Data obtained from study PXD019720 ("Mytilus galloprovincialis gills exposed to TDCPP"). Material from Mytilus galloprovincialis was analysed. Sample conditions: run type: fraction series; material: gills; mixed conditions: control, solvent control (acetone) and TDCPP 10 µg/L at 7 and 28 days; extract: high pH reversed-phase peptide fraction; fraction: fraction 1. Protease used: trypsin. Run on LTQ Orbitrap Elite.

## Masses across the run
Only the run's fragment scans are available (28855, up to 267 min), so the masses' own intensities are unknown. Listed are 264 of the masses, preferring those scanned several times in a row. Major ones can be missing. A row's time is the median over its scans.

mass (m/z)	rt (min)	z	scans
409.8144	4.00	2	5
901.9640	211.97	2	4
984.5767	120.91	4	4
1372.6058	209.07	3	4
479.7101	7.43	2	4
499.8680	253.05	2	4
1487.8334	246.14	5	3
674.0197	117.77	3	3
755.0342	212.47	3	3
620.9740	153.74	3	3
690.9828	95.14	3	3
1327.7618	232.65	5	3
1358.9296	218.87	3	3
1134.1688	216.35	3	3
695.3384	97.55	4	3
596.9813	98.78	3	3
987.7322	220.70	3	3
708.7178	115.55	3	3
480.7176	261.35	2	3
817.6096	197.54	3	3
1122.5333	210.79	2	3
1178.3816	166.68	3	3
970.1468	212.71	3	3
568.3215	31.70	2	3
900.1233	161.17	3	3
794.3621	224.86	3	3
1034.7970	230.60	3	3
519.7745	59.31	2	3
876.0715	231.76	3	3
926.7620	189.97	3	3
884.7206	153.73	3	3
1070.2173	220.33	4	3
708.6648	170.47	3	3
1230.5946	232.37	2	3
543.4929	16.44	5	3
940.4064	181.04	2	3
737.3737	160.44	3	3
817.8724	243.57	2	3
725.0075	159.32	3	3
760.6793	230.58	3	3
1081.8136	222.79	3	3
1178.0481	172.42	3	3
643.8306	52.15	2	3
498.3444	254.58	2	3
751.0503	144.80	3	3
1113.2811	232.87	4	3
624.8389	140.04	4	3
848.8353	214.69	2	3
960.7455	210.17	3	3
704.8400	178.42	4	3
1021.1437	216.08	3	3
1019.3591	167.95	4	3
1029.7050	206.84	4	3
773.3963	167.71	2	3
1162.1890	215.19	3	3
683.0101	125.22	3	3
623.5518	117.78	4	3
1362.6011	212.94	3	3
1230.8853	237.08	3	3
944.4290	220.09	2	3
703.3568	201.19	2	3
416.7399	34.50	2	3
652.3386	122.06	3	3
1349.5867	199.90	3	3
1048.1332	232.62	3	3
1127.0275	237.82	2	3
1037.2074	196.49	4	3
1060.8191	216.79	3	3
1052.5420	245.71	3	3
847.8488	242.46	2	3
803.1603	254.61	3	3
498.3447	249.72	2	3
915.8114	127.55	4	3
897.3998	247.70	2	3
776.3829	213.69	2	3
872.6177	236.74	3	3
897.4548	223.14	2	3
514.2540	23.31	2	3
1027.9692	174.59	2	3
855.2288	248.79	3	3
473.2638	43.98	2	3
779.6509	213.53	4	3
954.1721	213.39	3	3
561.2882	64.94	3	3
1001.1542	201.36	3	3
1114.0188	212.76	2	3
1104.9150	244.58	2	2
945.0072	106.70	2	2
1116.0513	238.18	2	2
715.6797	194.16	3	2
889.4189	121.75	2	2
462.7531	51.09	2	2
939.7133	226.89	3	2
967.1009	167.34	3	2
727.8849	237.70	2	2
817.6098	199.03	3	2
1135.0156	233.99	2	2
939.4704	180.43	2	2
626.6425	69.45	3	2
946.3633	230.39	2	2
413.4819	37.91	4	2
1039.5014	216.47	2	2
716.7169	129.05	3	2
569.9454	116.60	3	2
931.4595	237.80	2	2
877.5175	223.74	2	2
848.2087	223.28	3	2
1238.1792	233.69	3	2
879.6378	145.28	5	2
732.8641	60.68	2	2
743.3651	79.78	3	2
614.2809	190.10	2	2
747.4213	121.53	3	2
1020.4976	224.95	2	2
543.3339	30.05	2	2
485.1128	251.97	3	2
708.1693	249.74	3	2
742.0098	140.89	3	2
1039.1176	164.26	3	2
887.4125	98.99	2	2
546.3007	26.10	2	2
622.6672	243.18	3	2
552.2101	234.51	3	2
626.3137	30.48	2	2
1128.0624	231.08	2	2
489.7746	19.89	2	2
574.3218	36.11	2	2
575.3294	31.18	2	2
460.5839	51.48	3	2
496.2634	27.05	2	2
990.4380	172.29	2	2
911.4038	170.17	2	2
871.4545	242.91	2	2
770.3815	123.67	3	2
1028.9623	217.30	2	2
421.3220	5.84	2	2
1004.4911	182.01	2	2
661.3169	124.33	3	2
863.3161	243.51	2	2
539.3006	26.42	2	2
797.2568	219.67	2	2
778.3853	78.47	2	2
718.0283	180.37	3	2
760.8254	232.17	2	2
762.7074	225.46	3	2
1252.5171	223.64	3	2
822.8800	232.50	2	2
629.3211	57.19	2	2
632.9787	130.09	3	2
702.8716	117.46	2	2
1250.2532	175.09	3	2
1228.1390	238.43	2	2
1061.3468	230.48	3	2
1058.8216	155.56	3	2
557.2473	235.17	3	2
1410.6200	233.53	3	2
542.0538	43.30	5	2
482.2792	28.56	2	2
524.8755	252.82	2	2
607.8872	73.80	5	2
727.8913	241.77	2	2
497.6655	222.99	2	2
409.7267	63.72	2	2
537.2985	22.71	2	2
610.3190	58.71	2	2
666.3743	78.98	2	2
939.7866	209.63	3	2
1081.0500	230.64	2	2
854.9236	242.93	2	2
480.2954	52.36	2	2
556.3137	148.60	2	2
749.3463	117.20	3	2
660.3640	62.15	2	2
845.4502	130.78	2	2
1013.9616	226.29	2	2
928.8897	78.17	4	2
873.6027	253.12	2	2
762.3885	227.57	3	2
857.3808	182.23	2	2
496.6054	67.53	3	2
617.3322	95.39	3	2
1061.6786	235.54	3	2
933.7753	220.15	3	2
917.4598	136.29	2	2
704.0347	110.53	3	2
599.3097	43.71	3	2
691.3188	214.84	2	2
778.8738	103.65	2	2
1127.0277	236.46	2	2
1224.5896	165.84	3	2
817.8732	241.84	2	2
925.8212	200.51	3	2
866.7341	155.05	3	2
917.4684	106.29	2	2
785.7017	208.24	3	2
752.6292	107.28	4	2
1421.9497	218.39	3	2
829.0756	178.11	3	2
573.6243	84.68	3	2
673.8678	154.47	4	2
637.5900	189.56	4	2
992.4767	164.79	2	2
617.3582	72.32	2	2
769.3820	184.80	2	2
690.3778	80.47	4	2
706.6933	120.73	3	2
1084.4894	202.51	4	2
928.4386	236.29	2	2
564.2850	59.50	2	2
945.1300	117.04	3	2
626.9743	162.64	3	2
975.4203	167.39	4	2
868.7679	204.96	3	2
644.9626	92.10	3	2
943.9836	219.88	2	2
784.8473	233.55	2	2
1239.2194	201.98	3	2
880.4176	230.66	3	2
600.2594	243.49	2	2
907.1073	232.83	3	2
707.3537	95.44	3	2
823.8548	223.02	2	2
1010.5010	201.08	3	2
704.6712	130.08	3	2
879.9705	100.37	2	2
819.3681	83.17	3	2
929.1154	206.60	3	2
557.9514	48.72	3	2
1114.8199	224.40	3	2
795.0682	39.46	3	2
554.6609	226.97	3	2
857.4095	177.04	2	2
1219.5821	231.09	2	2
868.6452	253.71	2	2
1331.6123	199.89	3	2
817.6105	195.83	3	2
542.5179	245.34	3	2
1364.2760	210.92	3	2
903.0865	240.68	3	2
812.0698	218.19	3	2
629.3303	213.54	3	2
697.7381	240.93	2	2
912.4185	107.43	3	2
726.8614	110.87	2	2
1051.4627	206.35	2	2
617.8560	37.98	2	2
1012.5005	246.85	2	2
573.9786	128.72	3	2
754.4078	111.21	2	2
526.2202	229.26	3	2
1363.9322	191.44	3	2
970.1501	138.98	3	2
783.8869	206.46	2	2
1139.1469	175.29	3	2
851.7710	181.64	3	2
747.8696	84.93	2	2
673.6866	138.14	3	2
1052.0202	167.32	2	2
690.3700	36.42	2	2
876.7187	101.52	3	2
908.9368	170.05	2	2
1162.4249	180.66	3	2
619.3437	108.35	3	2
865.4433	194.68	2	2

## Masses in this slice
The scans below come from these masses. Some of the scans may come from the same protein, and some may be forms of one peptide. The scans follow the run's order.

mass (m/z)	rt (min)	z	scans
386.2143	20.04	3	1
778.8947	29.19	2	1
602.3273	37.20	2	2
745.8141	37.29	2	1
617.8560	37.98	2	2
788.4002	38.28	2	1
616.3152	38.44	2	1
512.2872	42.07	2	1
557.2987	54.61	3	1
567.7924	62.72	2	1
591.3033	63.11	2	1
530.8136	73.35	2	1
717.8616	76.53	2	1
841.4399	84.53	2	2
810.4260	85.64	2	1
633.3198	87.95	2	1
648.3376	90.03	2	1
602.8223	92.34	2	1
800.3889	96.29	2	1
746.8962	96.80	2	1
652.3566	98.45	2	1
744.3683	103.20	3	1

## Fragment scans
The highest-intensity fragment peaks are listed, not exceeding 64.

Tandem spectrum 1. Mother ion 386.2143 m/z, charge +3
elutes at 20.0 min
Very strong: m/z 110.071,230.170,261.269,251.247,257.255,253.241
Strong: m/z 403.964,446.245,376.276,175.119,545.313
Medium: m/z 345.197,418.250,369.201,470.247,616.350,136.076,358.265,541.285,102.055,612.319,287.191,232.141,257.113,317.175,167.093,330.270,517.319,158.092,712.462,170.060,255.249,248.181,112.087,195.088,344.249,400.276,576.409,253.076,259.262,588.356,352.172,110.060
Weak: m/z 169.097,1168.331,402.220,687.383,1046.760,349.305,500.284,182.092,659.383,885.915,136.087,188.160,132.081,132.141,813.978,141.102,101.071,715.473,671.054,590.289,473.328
Assignment: (+229.16)-DTVAATHGR [almost certain]
Ion assignments: 110.071 [imm. H]; 112.087 [imm. R-NH3]; 158.092 [y1-NH3]; 175.119 [y1]; 230.170 [whole tag]; 232.141 [y2]; 345.197 [b1]; 352.172 [y3-NH3]; 369.201 [y3]; 418.250 [a2]; 446.245 [b2]; 470.247 [y4]; 517.319 [a3]; 541.285 [y5]; 545.313 [b3]; 588.356 [a4]; 612.319 [y6]; 616.350 [b4]; 687.383 [b5]

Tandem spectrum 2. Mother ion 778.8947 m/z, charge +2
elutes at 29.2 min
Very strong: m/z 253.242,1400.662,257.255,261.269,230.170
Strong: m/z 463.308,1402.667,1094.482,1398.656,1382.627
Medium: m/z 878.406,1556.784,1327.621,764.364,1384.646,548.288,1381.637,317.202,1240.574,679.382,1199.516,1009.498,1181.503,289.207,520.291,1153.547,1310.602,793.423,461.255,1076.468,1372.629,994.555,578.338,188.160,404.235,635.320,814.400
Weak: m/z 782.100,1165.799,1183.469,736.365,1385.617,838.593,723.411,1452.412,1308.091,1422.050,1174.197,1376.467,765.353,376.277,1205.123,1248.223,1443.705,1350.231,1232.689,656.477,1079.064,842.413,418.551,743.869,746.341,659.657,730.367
Assignment: (+229.16)-SSGSSENTDSK(+229.16) [almost certain]
Ion assignments: 230.170 [whole tag]; 289.207 [a1]; 317.202 [b1]; 376.277 [y1]; 404.235 [b2]; 461.255 [b3]; 463.308 [y2]; 520.291 [a4]; 548.288 [b4]; 578.338 [y3]; 635.320 [b5]; 679.382 [y4]; 736.365 [a6]; 746.341 [b6-H2O]; 764.364 [b6]; 793.423 [y5]; 878.406 [b7]; 1009.498 [y7]; 1076.468 [b9-H2O]; 1094.482 [b9]; 1153.547 [y9]; 1181.503 [b10]; 1240.574 [y10]; 1556.784 [precursor]

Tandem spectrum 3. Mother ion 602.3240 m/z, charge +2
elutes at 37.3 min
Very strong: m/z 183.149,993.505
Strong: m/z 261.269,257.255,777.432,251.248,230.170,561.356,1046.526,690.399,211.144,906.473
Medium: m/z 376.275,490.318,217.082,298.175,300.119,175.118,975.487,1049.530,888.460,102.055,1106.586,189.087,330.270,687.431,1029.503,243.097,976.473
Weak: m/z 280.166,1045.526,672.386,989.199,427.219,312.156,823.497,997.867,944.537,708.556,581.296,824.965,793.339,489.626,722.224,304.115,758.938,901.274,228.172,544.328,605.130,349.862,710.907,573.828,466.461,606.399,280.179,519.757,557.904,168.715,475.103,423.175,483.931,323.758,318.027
Assignment: PISESEANK(+229.16) [almost certain]
Ion assignments: 102.055 [imm. E]; 183.149 [a2]; 189.087 [int SE-CO]; 211.144 [b2]; 217.082 [int SE]; 230.170 [whole tag]; 280.166 [b3-H2O]; 298.175 [b3]; 304.115 [int SES]; 376.275 [y1]; 427.219 [b4]; 490.318 [y2]; 544.328 [y3-NH3]; 561.356 [y3]; 672.386 [y4-H2O]; 690.399 [y4]; 777.432 [y5]; 888.460 [y6-H2O]; 906.473 [y6]; 975.487 [y7-H2O]; 976.473 [y7-NH3]; 993.505 [y7]; 1106.586 [y8]

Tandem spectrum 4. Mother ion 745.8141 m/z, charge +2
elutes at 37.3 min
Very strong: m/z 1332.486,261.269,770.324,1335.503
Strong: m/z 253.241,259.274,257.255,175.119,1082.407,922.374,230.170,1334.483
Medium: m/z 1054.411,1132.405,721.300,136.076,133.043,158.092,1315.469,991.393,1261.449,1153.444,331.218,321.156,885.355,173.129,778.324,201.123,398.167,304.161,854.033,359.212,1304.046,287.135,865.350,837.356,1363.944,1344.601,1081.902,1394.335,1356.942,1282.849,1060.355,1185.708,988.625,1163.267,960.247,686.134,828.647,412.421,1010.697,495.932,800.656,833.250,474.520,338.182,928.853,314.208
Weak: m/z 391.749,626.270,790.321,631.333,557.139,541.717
Assignment: (+229.16)-EC(+57.02)SDGSGC(+57.02)AYR [almost certain]
Ion assignments: 133.043 [imm. C(cam)]; 136.076 [imm. Y]; 158.092 [y1-NH3]; 175.119 [y1]; 230.170 [whole tag]; 321.156 [y2-NH3]; 331.218 [a1]; 338.182 [y2]; 359.212 [b1]; 626.270 [y5]; 721.300 [b4]; 770.324 [y7]; 778.324 [b5]; 837.356 [a6]; 865.350 [b6]; 885.355 [y8]; 922.374 [b7]; 1054.411 [a8]; 1082.407 [b8]; 1132.405 [y10]; 1153.444 [b9]

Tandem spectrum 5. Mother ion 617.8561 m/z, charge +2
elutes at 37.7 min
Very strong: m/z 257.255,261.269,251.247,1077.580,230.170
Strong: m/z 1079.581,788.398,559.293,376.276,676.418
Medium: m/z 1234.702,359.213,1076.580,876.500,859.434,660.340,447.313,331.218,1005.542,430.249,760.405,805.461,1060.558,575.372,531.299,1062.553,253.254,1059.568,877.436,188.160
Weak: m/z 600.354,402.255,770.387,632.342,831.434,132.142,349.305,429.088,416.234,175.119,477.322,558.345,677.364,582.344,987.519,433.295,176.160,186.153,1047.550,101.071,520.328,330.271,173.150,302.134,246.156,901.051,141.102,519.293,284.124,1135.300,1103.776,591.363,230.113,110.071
Assignment: (+229.16)-EAETQAK(+229.16) [almost certain]
Ion assignments: 101.071 [imm. Q]; 230.170 [whole tag]; 284.124 [int AET-H2O]; 302.134 [int AET]; 331.218 [a1]; 359.213 [b1]; 376.276 [y1]; 402.255 [a2]; 430.249 [b2]; 447.313 [y2]; 531.299 [a3]; 558.345 [y3-NH3]; 559.293 [b3]; 575.372 [y3]; 632.342 [a4]; 660.340 [b4]; 676.418 [y4]; 760.405 [a5]; 770.387 [b5-H2O]; 788.398 [b5]; 805.461 [y5]; 859.434 [b6]; 876.500 [y6]; 1234.702 [precursor]

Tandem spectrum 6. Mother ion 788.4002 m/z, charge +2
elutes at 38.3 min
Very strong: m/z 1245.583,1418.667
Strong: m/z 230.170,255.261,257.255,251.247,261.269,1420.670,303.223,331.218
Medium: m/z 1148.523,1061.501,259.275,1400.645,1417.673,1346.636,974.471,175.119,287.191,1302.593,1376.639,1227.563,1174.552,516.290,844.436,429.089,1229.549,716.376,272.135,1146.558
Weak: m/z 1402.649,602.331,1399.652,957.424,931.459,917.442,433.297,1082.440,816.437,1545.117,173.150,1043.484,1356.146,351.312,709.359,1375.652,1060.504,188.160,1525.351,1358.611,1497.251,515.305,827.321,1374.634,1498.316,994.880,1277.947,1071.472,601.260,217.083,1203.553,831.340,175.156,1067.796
Assignment: (+229.16)-TPSSGGQSENINR [almost certain]
Ion assignments: 175.119 [y1]; 230.170 [whole tag]; 272.135 [y2-NH3]; 303.223 [a1]; 331.218 [b1]; 515.305 [b3]; 516.290 [y4]; 602.331 [b4]; 716.376 [b6]; 816.437 [a7]; 844.436 [b7]; 917.442 [y8]; 931.459 [b8]; 957.424 [y9-NH3]; 974.471 [y9]; 1043.484 [b9-NH3]; 1060.504 [b9]; 1061.501 [y10]; 1146.558 [a10]; 1148.523 [y11]; 1174.552 [b10]; 1227.563 [y12-H2O]; 1245.583 [y12]

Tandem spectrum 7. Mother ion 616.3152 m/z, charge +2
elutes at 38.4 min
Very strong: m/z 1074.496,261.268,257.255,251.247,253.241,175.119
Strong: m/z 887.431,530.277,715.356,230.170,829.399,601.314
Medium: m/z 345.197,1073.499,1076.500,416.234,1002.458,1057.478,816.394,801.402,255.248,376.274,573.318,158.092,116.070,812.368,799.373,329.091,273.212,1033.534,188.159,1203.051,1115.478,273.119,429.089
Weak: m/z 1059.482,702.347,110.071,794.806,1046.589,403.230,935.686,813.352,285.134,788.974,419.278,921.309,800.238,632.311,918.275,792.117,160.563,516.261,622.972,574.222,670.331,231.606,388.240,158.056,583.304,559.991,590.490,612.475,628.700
Assignment: (+229.16)-DANANNIDR [almost certain]
Ion assignments: 158.092 [y1-NH3]; 175.119 [y1]; 230.170 [whole tag]; 273.119 [y2-NH3]; 345.197 [b1]; 388.240 [a2]; 403.230 [y3]; 416.234 [b2]; 530.277 [b3]; 573.318 [a4]; 583.304 [b4-H2O]; 601.314 [b4]; 702.347 [y6]; 715.356 [b5]; 799.373 [y7-NH3]; 801.402 [a6]; 812.368 [b6-NH3]; 816.394 [y7]; 829.399 [b6]; 887.431 [y8]

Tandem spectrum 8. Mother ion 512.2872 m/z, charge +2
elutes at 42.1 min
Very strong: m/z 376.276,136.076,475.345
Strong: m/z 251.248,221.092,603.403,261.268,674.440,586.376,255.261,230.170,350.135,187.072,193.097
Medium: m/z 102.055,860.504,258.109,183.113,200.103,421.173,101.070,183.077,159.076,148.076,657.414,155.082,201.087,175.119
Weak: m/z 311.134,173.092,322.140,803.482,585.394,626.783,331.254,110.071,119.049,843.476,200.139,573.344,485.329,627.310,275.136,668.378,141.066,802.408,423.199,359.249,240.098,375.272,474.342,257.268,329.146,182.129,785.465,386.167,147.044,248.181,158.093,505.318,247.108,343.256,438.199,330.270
Assignment: YGEAQVK(+229.16) [almost certain]
Ion assignments: 101.070 [imm. Q]; 102.055 [imm. E]; 136.076 [imm. Y]; 159.076 [int GE-CO]; 173.092 [int EA-CO]; 183.077 [int EA-H2O]; 187.072 [int GE]; 193.097 [a2]; 200.103 [int AQ]; 201.087 [int EA]; 221.092 [b2]; 230.170 [whole tag]; 240.098 [int GEA-H2O]; 258.109 [int GEA]; 311.134 [int EAQ-H2O]; 322.140 [a3]; 329.146 [int EAQ]; 350.135 [b3]; 359.249 [y1-NH3]; 376.276 [y1]; 386.167 [int GEAQ]; 421.173 [b4]; 475.345 [y2]; 585.394 [y3-H2O]; 586.376 [y3-NH3]; 603.403 [y3]; 657.414 [y4-NH3]; 674.440 [y4]; 785.465 [y5-H2O]; 803.482 [y5]; 843.476 [y6-NH3]; 860.504 [y6]

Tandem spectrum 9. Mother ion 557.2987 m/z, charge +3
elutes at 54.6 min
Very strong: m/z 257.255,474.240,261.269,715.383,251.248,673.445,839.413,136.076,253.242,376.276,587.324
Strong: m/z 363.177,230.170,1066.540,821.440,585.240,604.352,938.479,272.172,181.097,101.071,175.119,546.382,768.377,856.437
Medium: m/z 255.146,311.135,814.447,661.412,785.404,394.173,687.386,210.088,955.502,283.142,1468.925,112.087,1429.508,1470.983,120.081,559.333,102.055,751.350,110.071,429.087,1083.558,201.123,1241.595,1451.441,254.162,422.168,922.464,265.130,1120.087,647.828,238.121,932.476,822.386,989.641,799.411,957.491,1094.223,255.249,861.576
Assignment: (+229.16)-EDIQVANNERPR [almost certain]
Ion assignments: 101.071 [imm. Q]; 102.055 [imm. E]; 112.087 [imm. R-NH3]; 175.119 [y1]; 230.170 [whole tag]; 254.162 [y2-H2O]; 255.146 [y2-NH3]; 272.172 [y2]; 474.240 [b2]; 559.333 [a3]; 587.324 [b3]; 647.828 [y11-NH3++]; 687.386 [a4]; 715.383 [b4]; 768.377 [y6-NH3]; 785.404 [y6]; 814.447 [b5]; 839.413 [y7-NH3]; 856.437 [y7]; 938.479 [y8-NH3]; 955.502 [y8]; 1066.540 [y9-NH3]; 1083.558 [y9]

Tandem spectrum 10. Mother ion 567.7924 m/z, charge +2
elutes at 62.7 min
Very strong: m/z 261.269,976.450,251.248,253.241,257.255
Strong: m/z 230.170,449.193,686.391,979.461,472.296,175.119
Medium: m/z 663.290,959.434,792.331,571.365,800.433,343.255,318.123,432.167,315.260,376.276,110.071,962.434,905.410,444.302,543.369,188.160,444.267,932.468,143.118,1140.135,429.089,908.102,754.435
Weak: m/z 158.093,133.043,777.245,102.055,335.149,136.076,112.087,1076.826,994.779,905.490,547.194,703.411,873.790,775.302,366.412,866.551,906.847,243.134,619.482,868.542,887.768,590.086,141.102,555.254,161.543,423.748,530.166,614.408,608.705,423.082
Assignment: (+229.16)-LEVDNC(+57.02)R [almost certain]
Ion assignments: 102.055 [imm. E]; 112.087 [imm. R-NH3]; 133.043 [imm. C(cam)]; 158.093 [y1-NH3]; 175.119 [y1]; 230.170 [whole tag]; 315.260 [a1]; 318.123 [y2-NH3]; 335.149 [y2]; 343.255 [b1]; 432.167 [y3-NH3]; 444.302 [a2]; 449.193 [y3]; 472.296 [b2]; 543.369 [a3]; 547.194 [y4-NH3]; 571.365 [b3]; 663.290 [y5]; 686.391 [b4]; 775.302 [y6-NH3]; 792.331 [y6]; 800.433 [b5]

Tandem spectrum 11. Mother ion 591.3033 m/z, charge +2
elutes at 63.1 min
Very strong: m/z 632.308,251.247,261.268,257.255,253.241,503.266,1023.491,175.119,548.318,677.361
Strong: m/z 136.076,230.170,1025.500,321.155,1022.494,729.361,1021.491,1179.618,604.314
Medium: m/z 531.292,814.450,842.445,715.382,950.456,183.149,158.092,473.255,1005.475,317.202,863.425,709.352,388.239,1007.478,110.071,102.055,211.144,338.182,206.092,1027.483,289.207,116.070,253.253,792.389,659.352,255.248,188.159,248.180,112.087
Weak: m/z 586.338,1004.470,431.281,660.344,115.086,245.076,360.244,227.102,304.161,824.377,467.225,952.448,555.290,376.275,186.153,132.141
Assignment: (+229.16)-QDLEYER [highly likely]
Ion assignments: 102.055 [imm. E]; 112.087 [imm. R-NH3]; 136.076 [imm. Y]; 158.092 [y1-NH3]; 175.119 [y1]; 230.170 [whole tag]; 304.161 [y2]; 467.225 [y3]; 473.255 [b2]; 586.338 [b3]; 709.352 [y5]; 715.382 [b4]; 824.377 [y6]; 1007.478 [b6]
Another precursor seems to contribute: (+229.16)-SADEPIYR [z=2] - 338.182 [y2]; 388.239 [b2]; 503.266 [b3]; 548.318 [y4]; 632.308 [b4]; 677.361 [y5]; 729.361 [b5]; 792.389 [y6]; 842.445 [b6]; 863.425 [y7]

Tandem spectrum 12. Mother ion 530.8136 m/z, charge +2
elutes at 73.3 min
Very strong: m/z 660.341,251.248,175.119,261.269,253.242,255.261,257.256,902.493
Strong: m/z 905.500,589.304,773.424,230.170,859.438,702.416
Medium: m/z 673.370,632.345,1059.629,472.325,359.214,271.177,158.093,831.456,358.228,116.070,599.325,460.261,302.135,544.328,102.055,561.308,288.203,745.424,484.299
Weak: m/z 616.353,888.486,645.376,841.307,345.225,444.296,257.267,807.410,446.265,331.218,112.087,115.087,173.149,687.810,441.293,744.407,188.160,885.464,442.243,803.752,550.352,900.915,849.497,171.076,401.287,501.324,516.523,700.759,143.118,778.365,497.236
Assignment: (+229.16)-ETEAILR [almost certain]
Ion assignments: 102.055 [imm. E]; 112.087 [imm. R-NH3]; 158.093 [y1-NH3]; 175.119 [y1]; 230.170 [whole tag]; 271.177 [y2-NH3]; 288.203 [y2]; 302.135 [int TEA]; 331.218 [a1]; 359.214 [b1]; 401.287 [y3]; 460.261 [b2]; 472.325 [y4]; 561.308 [a3]; 589.304 [b3]; 632.345 [a4]; 660.341 [b4]; 702.416 [y6]; 773.424 [b5]

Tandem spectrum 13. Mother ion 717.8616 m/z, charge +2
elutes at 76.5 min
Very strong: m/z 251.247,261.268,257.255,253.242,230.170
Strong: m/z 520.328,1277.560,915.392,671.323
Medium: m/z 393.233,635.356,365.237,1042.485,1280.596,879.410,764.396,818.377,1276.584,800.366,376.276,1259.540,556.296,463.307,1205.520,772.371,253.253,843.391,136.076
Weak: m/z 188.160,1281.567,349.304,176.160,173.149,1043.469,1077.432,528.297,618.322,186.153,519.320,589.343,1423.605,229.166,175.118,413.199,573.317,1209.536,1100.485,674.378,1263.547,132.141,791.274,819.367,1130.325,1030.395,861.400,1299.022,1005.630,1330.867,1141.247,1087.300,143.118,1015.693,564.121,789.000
Assignment: (+229.16)-YYDEN(+0.98)GSK(+229.16) [almost certain]
Ion assignments: 136.076 [imm. Y]; 230.170 [whole tag]; 365.237 [a1]; 376.276 [y1]; 393.233 [b1]; 463.307 [y2]; 520.328 [y3]; 528.297 [a2]; 556.296 [b2]; 635.356 [y4]; 671.323 [b3]; 764.396 [y5]; 772.371 [a4]; 800.366 [b4]; 915.392 [b5]; 1042.485 [y7]

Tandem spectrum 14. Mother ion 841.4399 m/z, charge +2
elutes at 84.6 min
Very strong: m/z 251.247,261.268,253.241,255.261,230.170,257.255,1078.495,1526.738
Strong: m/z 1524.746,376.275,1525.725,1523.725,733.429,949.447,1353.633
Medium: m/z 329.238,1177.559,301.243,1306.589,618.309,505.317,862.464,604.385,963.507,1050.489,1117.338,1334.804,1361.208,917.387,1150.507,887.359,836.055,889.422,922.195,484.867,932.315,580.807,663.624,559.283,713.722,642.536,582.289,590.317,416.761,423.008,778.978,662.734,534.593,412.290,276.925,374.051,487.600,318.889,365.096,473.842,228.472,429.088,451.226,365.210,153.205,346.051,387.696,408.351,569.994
Assignment: (+229.16)-VC(+57.02)ETTEEVEK(+229.16) [almost certain]
Ion assignments: 230.170 [whole tag]; 301.243 [a1]; 329.238 [b1]; 376.275 [y1]; 505.317 [y2]; 590.317 [a3]; 604.385 [y3]; 618.309 [b3]; 733.429 [y4]; 862.464 [y5]; 949.447 [b6]; 963.507 [y6]; 1050.489 [a7]; 1078.495 [b7]; 1177.559 [b8]; 1306.589 [b9]; 1353.633 [y9]

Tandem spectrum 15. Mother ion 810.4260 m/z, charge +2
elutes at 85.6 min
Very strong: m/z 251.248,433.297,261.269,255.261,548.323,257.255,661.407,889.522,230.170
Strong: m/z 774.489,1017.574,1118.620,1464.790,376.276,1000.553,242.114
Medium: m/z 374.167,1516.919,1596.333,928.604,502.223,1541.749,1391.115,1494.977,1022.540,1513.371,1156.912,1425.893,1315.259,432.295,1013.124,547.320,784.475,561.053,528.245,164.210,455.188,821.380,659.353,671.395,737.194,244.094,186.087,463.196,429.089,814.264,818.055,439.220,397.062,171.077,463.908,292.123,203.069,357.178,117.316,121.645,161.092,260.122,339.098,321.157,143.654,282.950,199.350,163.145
Assignment: TSANQTQDLIDGK(+229.16) [almost certain]
Ion assignments: 161.092 [a2]; 171.077 [b2-H2O]; 230.170 [whole tag]; 242.114 [b3-H2O]; 260.122 [b3]; 357.178 [int QDL]; 374.167 [b4]; 376.276 [y1]; 433.297 [y2]; 502.223 [b5]; 548.323 [y3]; 661.407 [y4]; 774.489 [y5]; 889.522 [y6]; 1000.553 [y7-NH3]; 1017.574 [y7]; 1118.620 [y8]

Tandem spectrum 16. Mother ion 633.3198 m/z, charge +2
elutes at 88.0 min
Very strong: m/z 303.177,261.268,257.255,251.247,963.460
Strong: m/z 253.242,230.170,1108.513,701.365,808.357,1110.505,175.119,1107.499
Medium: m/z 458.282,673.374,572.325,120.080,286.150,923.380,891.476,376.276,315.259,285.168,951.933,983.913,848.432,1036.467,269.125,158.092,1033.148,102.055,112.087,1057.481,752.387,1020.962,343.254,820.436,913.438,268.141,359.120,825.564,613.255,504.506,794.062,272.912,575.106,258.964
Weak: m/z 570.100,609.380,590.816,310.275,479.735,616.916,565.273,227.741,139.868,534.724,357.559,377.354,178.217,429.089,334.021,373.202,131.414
Assignment: (+229.16)-IDNEFDQR [almost certain]
Ion assignments: 102.055 [imm. E]; 112.087 [imm. R-NH3]; 120.080 [imm. F]; 158.092 [y1-NH3]; 175.119 [y1]; 230.170 [whole tag]; 285.168 [y2-H2O]; 286.150 [y2-NH3]; 303.177 [y2]; 315.259 [a1]; 343.254 [b1]; 359.120 [int DNE]; 458.282 [b2]; 565.273 [y4]; 572.325 [b3]; 673.374 [a4]; 701.365 [b4]; 808.357 [y6]; 820.436 [a5]; 848.432 [b5]; 923.380 [y7]; 963.460 [b6]

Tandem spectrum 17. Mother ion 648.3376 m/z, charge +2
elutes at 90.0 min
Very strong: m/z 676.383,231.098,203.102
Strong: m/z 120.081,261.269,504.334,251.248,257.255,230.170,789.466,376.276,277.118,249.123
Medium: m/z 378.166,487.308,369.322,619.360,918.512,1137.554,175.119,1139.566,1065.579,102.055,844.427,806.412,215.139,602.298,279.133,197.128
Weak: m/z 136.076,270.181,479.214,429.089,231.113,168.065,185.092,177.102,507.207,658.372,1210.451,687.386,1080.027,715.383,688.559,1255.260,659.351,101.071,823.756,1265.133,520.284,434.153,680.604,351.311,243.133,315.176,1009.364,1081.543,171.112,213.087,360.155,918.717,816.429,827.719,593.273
Assignment: TEFEIGDQK(+229.16) [almost certain]
Ion assignments: 101.071 [imm. Q]; 102.055 [imm. E]; 120.081 [imm. F]; 171.112 [int IG]; 203.102 [a2]; 213.087 [b2-H2O]; 215.139 [int EI-CO]; 230.170 [whole tag]; 231.098 [b2]; 243.133 [int EI]; 249.123 [int EF-CO]; 277.118 [int EF]; 360.155 [b3-H2O]; 376.276 [y1]; 378.166 [b3]; 479.214 [a4]; 487.308 [y2-NH3]; 504.334 [y2]; 507.207 [b4]; 619.360 [y3]; 658.372 [y4-H2O]; 659.351 [y4-NH3]; 676.383 [y4]; 789.466 [y5]; 918.512 [y6]; 1065.579 [y7]

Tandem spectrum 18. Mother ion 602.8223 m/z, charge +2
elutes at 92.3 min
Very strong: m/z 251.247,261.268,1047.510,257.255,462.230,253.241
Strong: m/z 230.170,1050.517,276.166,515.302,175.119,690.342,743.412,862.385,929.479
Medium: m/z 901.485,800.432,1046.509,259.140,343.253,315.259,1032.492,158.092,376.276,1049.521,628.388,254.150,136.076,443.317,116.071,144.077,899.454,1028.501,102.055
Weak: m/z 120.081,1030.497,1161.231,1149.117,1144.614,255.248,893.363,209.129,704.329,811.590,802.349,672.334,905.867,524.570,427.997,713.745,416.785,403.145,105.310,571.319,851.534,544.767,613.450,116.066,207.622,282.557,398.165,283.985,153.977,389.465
Assignment: (+229.16)-LGDLDGETR [almost certain]
Ion assignments: 102.055 [imm. E]; 158.092 [y1-NH3]; 175.119 [y1]; 230.170 [whole tag]; 259.140 [y2-NH3]; 276.166 [y2]; 315.259 [a1]; 343.253 [b1]; 403.145 [int DGET]; 462.230 [y4]; 515.302 [b3]; 628.388 [b4]; 672.334 [y6-H2O]; 690.342 [y6]; 743.412 [b5]; 800.432 [b6]; 862.385 [y8]; 901.485 [a7]; 929.479 [b7]

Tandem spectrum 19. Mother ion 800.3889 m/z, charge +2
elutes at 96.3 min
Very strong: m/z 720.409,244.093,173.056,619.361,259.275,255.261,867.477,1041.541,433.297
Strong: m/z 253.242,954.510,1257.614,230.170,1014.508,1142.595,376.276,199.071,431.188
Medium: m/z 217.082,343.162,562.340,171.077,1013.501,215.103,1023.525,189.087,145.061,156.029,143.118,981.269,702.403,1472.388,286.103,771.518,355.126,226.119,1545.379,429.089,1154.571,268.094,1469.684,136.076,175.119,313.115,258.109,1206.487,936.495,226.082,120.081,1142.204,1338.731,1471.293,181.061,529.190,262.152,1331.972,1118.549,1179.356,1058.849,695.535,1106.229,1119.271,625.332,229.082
Assignment: DGAVDTSSFTGEGK(+229.16) [almost certain]
Ion assignments: 120.081 [imm. F]; 145.061 [a2]; 171.077 [int TS-H2O]; 173.056 [b2]; 189.087 [int TS]; 199.071 [int DT-H2O]; 215.103 [int VD]; 217.082 [int DT]; 226.082 [b3-H2O]; 230.170 [whole tag]; 244.093 [b3]; 343.162 [b4]; 376.276 [y1]; 433.297 [y2]; 562.340 [y3]; 619.361 [y4]; 702.403 [y5-H2O]; 720.409 [y5]; 867.477 [y6]; 936.495 [y7-H2O]; 954.510 [y7]; 1023.525 [y8-H2O]; 1041.541 [y8]; 1142.595 [y9]; 1206.487 [b13-H2O]; 1257.614 [y10]

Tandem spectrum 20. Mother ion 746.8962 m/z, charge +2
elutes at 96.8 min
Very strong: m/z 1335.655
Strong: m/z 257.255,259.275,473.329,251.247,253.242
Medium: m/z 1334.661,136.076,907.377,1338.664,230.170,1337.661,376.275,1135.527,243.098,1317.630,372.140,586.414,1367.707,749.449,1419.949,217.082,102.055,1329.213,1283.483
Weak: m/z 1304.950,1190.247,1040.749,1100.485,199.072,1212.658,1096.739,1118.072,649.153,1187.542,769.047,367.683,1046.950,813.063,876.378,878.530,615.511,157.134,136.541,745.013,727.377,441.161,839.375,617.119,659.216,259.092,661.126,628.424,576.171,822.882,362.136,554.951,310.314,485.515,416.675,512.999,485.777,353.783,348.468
Assignment: (+42.01)-AEESEYRIPK(+229.16) [almost certain]
Ion assignments: 102.055 [imm. E]; 136.076 [imm. Y]; 230.170 [whole tag]; 243.098 [b2]; 372.140 [b3]; 376.275 [y1]; 441.161 [b4-H2O]; 473.329 [y2]; 586.414 [y3]; 907.377 [b7]; 1100.485 [b9-NH3]

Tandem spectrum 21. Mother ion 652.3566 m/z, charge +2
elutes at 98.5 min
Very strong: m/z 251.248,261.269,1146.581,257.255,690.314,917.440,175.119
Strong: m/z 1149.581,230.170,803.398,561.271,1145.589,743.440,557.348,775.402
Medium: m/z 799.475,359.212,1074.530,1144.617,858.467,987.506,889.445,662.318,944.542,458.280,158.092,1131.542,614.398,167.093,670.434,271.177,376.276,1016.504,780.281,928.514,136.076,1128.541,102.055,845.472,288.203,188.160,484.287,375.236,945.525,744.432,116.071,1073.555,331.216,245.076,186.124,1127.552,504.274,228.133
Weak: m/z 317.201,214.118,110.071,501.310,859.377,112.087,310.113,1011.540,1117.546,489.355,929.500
Assignment: (+229.16)-SEDEINVLR [almost certain]
Ion assignments: 102.055 [imm. E]; 112.087 [imm. R-NH3]; 158.092 [y1-NH3]; 175.119 [y1]; 230.170 [whole tag]; 271.177 [y2-NH3]; 288.203 [y2]; 317.201 [b1]; 484.287 [y4-NH3]; 501.310 [y4]; 561.271 [b3]; 614.398 [y5]; 662.318 [a4]; 690.314 [b4]; 743.440 [y6]; 775.402 [a5]; 803.398 [b5]; 858.467 [y7]; 889.445 [a6]; 917.440 [b6]; 987.506 [y8]; 1016.504 [b7]

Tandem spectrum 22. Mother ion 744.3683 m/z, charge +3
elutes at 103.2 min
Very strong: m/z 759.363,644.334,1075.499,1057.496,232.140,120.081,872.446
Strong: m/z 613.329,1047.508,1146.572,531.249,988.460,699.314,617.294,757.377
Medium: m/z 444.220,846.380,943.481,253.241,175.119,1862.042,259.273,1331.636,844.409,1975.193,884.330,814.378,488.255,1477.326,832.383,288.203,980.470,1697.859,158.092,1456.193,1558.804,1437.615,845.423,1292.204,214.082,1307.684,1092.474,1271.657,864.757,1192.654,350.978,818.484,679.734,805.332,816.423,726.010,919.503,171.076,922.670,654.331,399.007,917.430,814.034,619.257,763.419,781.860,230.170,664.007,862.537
Assignment: IRDLDGSSSGSVNAIDLSPDGR [almost certain]
Ion assignments: 158.092 [y1-NH3]; 175.119 [y1]; 232.140 [y2]; 444.220 [y4]; 531.249 [y5]; 613.329 [b5]; 644.334 [y6]; 757.377 [b7]; 759.363 [y7]; 816.423 [a8]; 844.409 [b8]; 872.446 [y8]; 943.481 [y9]; 988.460 [b10]; 1047.508 [a11]; 1057.496 [b11-H2O]; 1075.499 [b11]

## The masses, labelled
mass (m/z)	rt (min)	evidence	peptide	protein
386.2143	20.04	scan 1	(+229.16)-DTVAATHGR	protein-tyrosine-phosphatase (A0A8B6H169)
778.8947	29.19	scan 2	(+229.16)-SSGSSENTDSK(+229.16)	protein-tyrosine-phosphatase (A0A8B6H169)
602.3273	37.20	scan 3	PISESEANK(+229.16)	Sulfhydryl light chain (A0A8B6FBT9)
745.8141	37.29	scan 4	(+229.16)-EC(+57.02)SDGSGC(+57.02)AYR	Uncharacterized protein (A0A8B6DEW3)
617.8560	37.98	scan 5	(+229.16)-EAETQAK(+229.16)	Band 7 domain-containing protein (A0A8B6D7Q7)
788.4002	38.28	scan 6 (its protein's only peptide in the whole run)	(+229.16)-TPSSGGQSENINR	Hemicentin (A0A8B6GHQ6) (rests on one peptide)
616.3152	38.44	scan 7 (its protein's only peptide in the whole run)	(+229.16)-DANANNIDR	Uncharacterized protein (A0A8B6HF41) (rests on one peptide)
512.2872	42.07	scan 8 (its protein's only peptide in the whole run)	YGEAQVK(+229.16)	phosphoglycerate mutase (2,3-diphosphoglycerate-dependent) (A0A8B6FA55) (rests on one peptide)
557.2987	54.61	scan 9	(+229.16)-EDIQVANNERPR	Band 7 domain-containing protein (A0A8B6D7Q7)
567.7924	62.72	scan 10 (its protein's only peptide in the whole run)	(+229.16)-LEVDNC(+57.02)R	Neurotransmitter-gated ion-channel ligand-binding domain-containing protein (A0A8B6G723) (rests on one peptide)
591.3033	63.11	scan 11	(+229.16)-QDLEYER	Eukaryotic translation initiation factor 3 subunit L (A0A8B6FQN1)
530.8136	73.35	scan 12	(+229.16)-ETEAILR	Dynein heavy chain, axonemal (A0A8B6GFB5)
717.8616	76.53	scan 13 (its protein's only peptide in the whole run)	(+229.16)-YYDEN(+0.98)GSK(+229.16)	Glucose-6-phosphate isomerase (A0A8B6H328) (rests on one peptide)
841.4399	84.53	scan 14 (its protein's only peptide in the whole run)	(+229.16)-VC(+57.02)ETTEEVEK(+229.16)	Succinate--CoA ligase [ADP-forming] subunit beta, mitochondrial (A0A8B6DSZ3) (rests on one peptide)
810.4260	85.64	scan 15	TSANQTQDLIDGK(+229.16)	Dynein heavy chain, axonemal (A0A8B6GFB5)
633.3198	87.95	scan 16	(+229.16)-IDNEFDQR	Dynein heavy chain 1, cytosolic (A0A8B6BRE7)
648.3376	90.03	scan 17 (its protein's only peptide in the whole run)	TEFEIGDQK(+229.16)	CD80-like immunoglobulin C2-set domain-containing protein (A0A8B6GVE1) (rests on one peptide)
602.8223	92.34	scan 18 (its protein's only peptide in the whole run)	(+229.16)-LGDLDGETR	Nuclear migration protein nudC (A0A8B6GXZ3) (rests on one peptide)
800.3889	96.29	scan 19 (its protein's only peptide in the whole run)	DGAVDTSSFTGEGK(+229.16)	protein-disulfide reductase (A0A8B6C4N8) (rests on one peptide)
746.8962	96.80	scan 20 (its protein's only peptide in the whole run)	(+42.01)-AEESEYRIPK(+229.16)	CS domain-containing protein (A0A8B6DIV7) (rests on one peptide)
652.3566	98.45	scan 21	(+229.16)-SEDEINVLR	Eukaryotic translation initiation factor 3 subunit L (A0A8B6FQN1)
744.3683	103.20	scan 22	IRDLDGSSSGSVNAIDLSPDGR	Cilia- and flagella-associated protein 52 (A0A8B6F1U6)

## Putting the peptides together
- Scans 1 and 2: 2 peptides of protein-tyrosine-phosphatase (MGAL_10B063198, A0A8B6H169). These scans cover residues 49-57 and 760-770 of its 799 residues.
- Scans 5 and 9: 2 peptides of Band 7 domain-containing protein (MGAL_10B077415, A0A8B6D7Q7). These scans cover residues 195-206 and 217-223 of its 303 residues.
- Scans 11 and 21: 2 peptides of Eukaryotic translation initiation factor 3 subunit L (MGAL_10B042192, A0A8B6FQN1). These scans cover residues 26-32 and 183-191 of its 536 residues.
- Scans 12 and 15: 2 peptides of Dynein heavy chain, axonemal (MGAL_10B021049, A0A8B6GFB5). These scans cover residues 328-334 and 2226-2238 of its 3088 residues.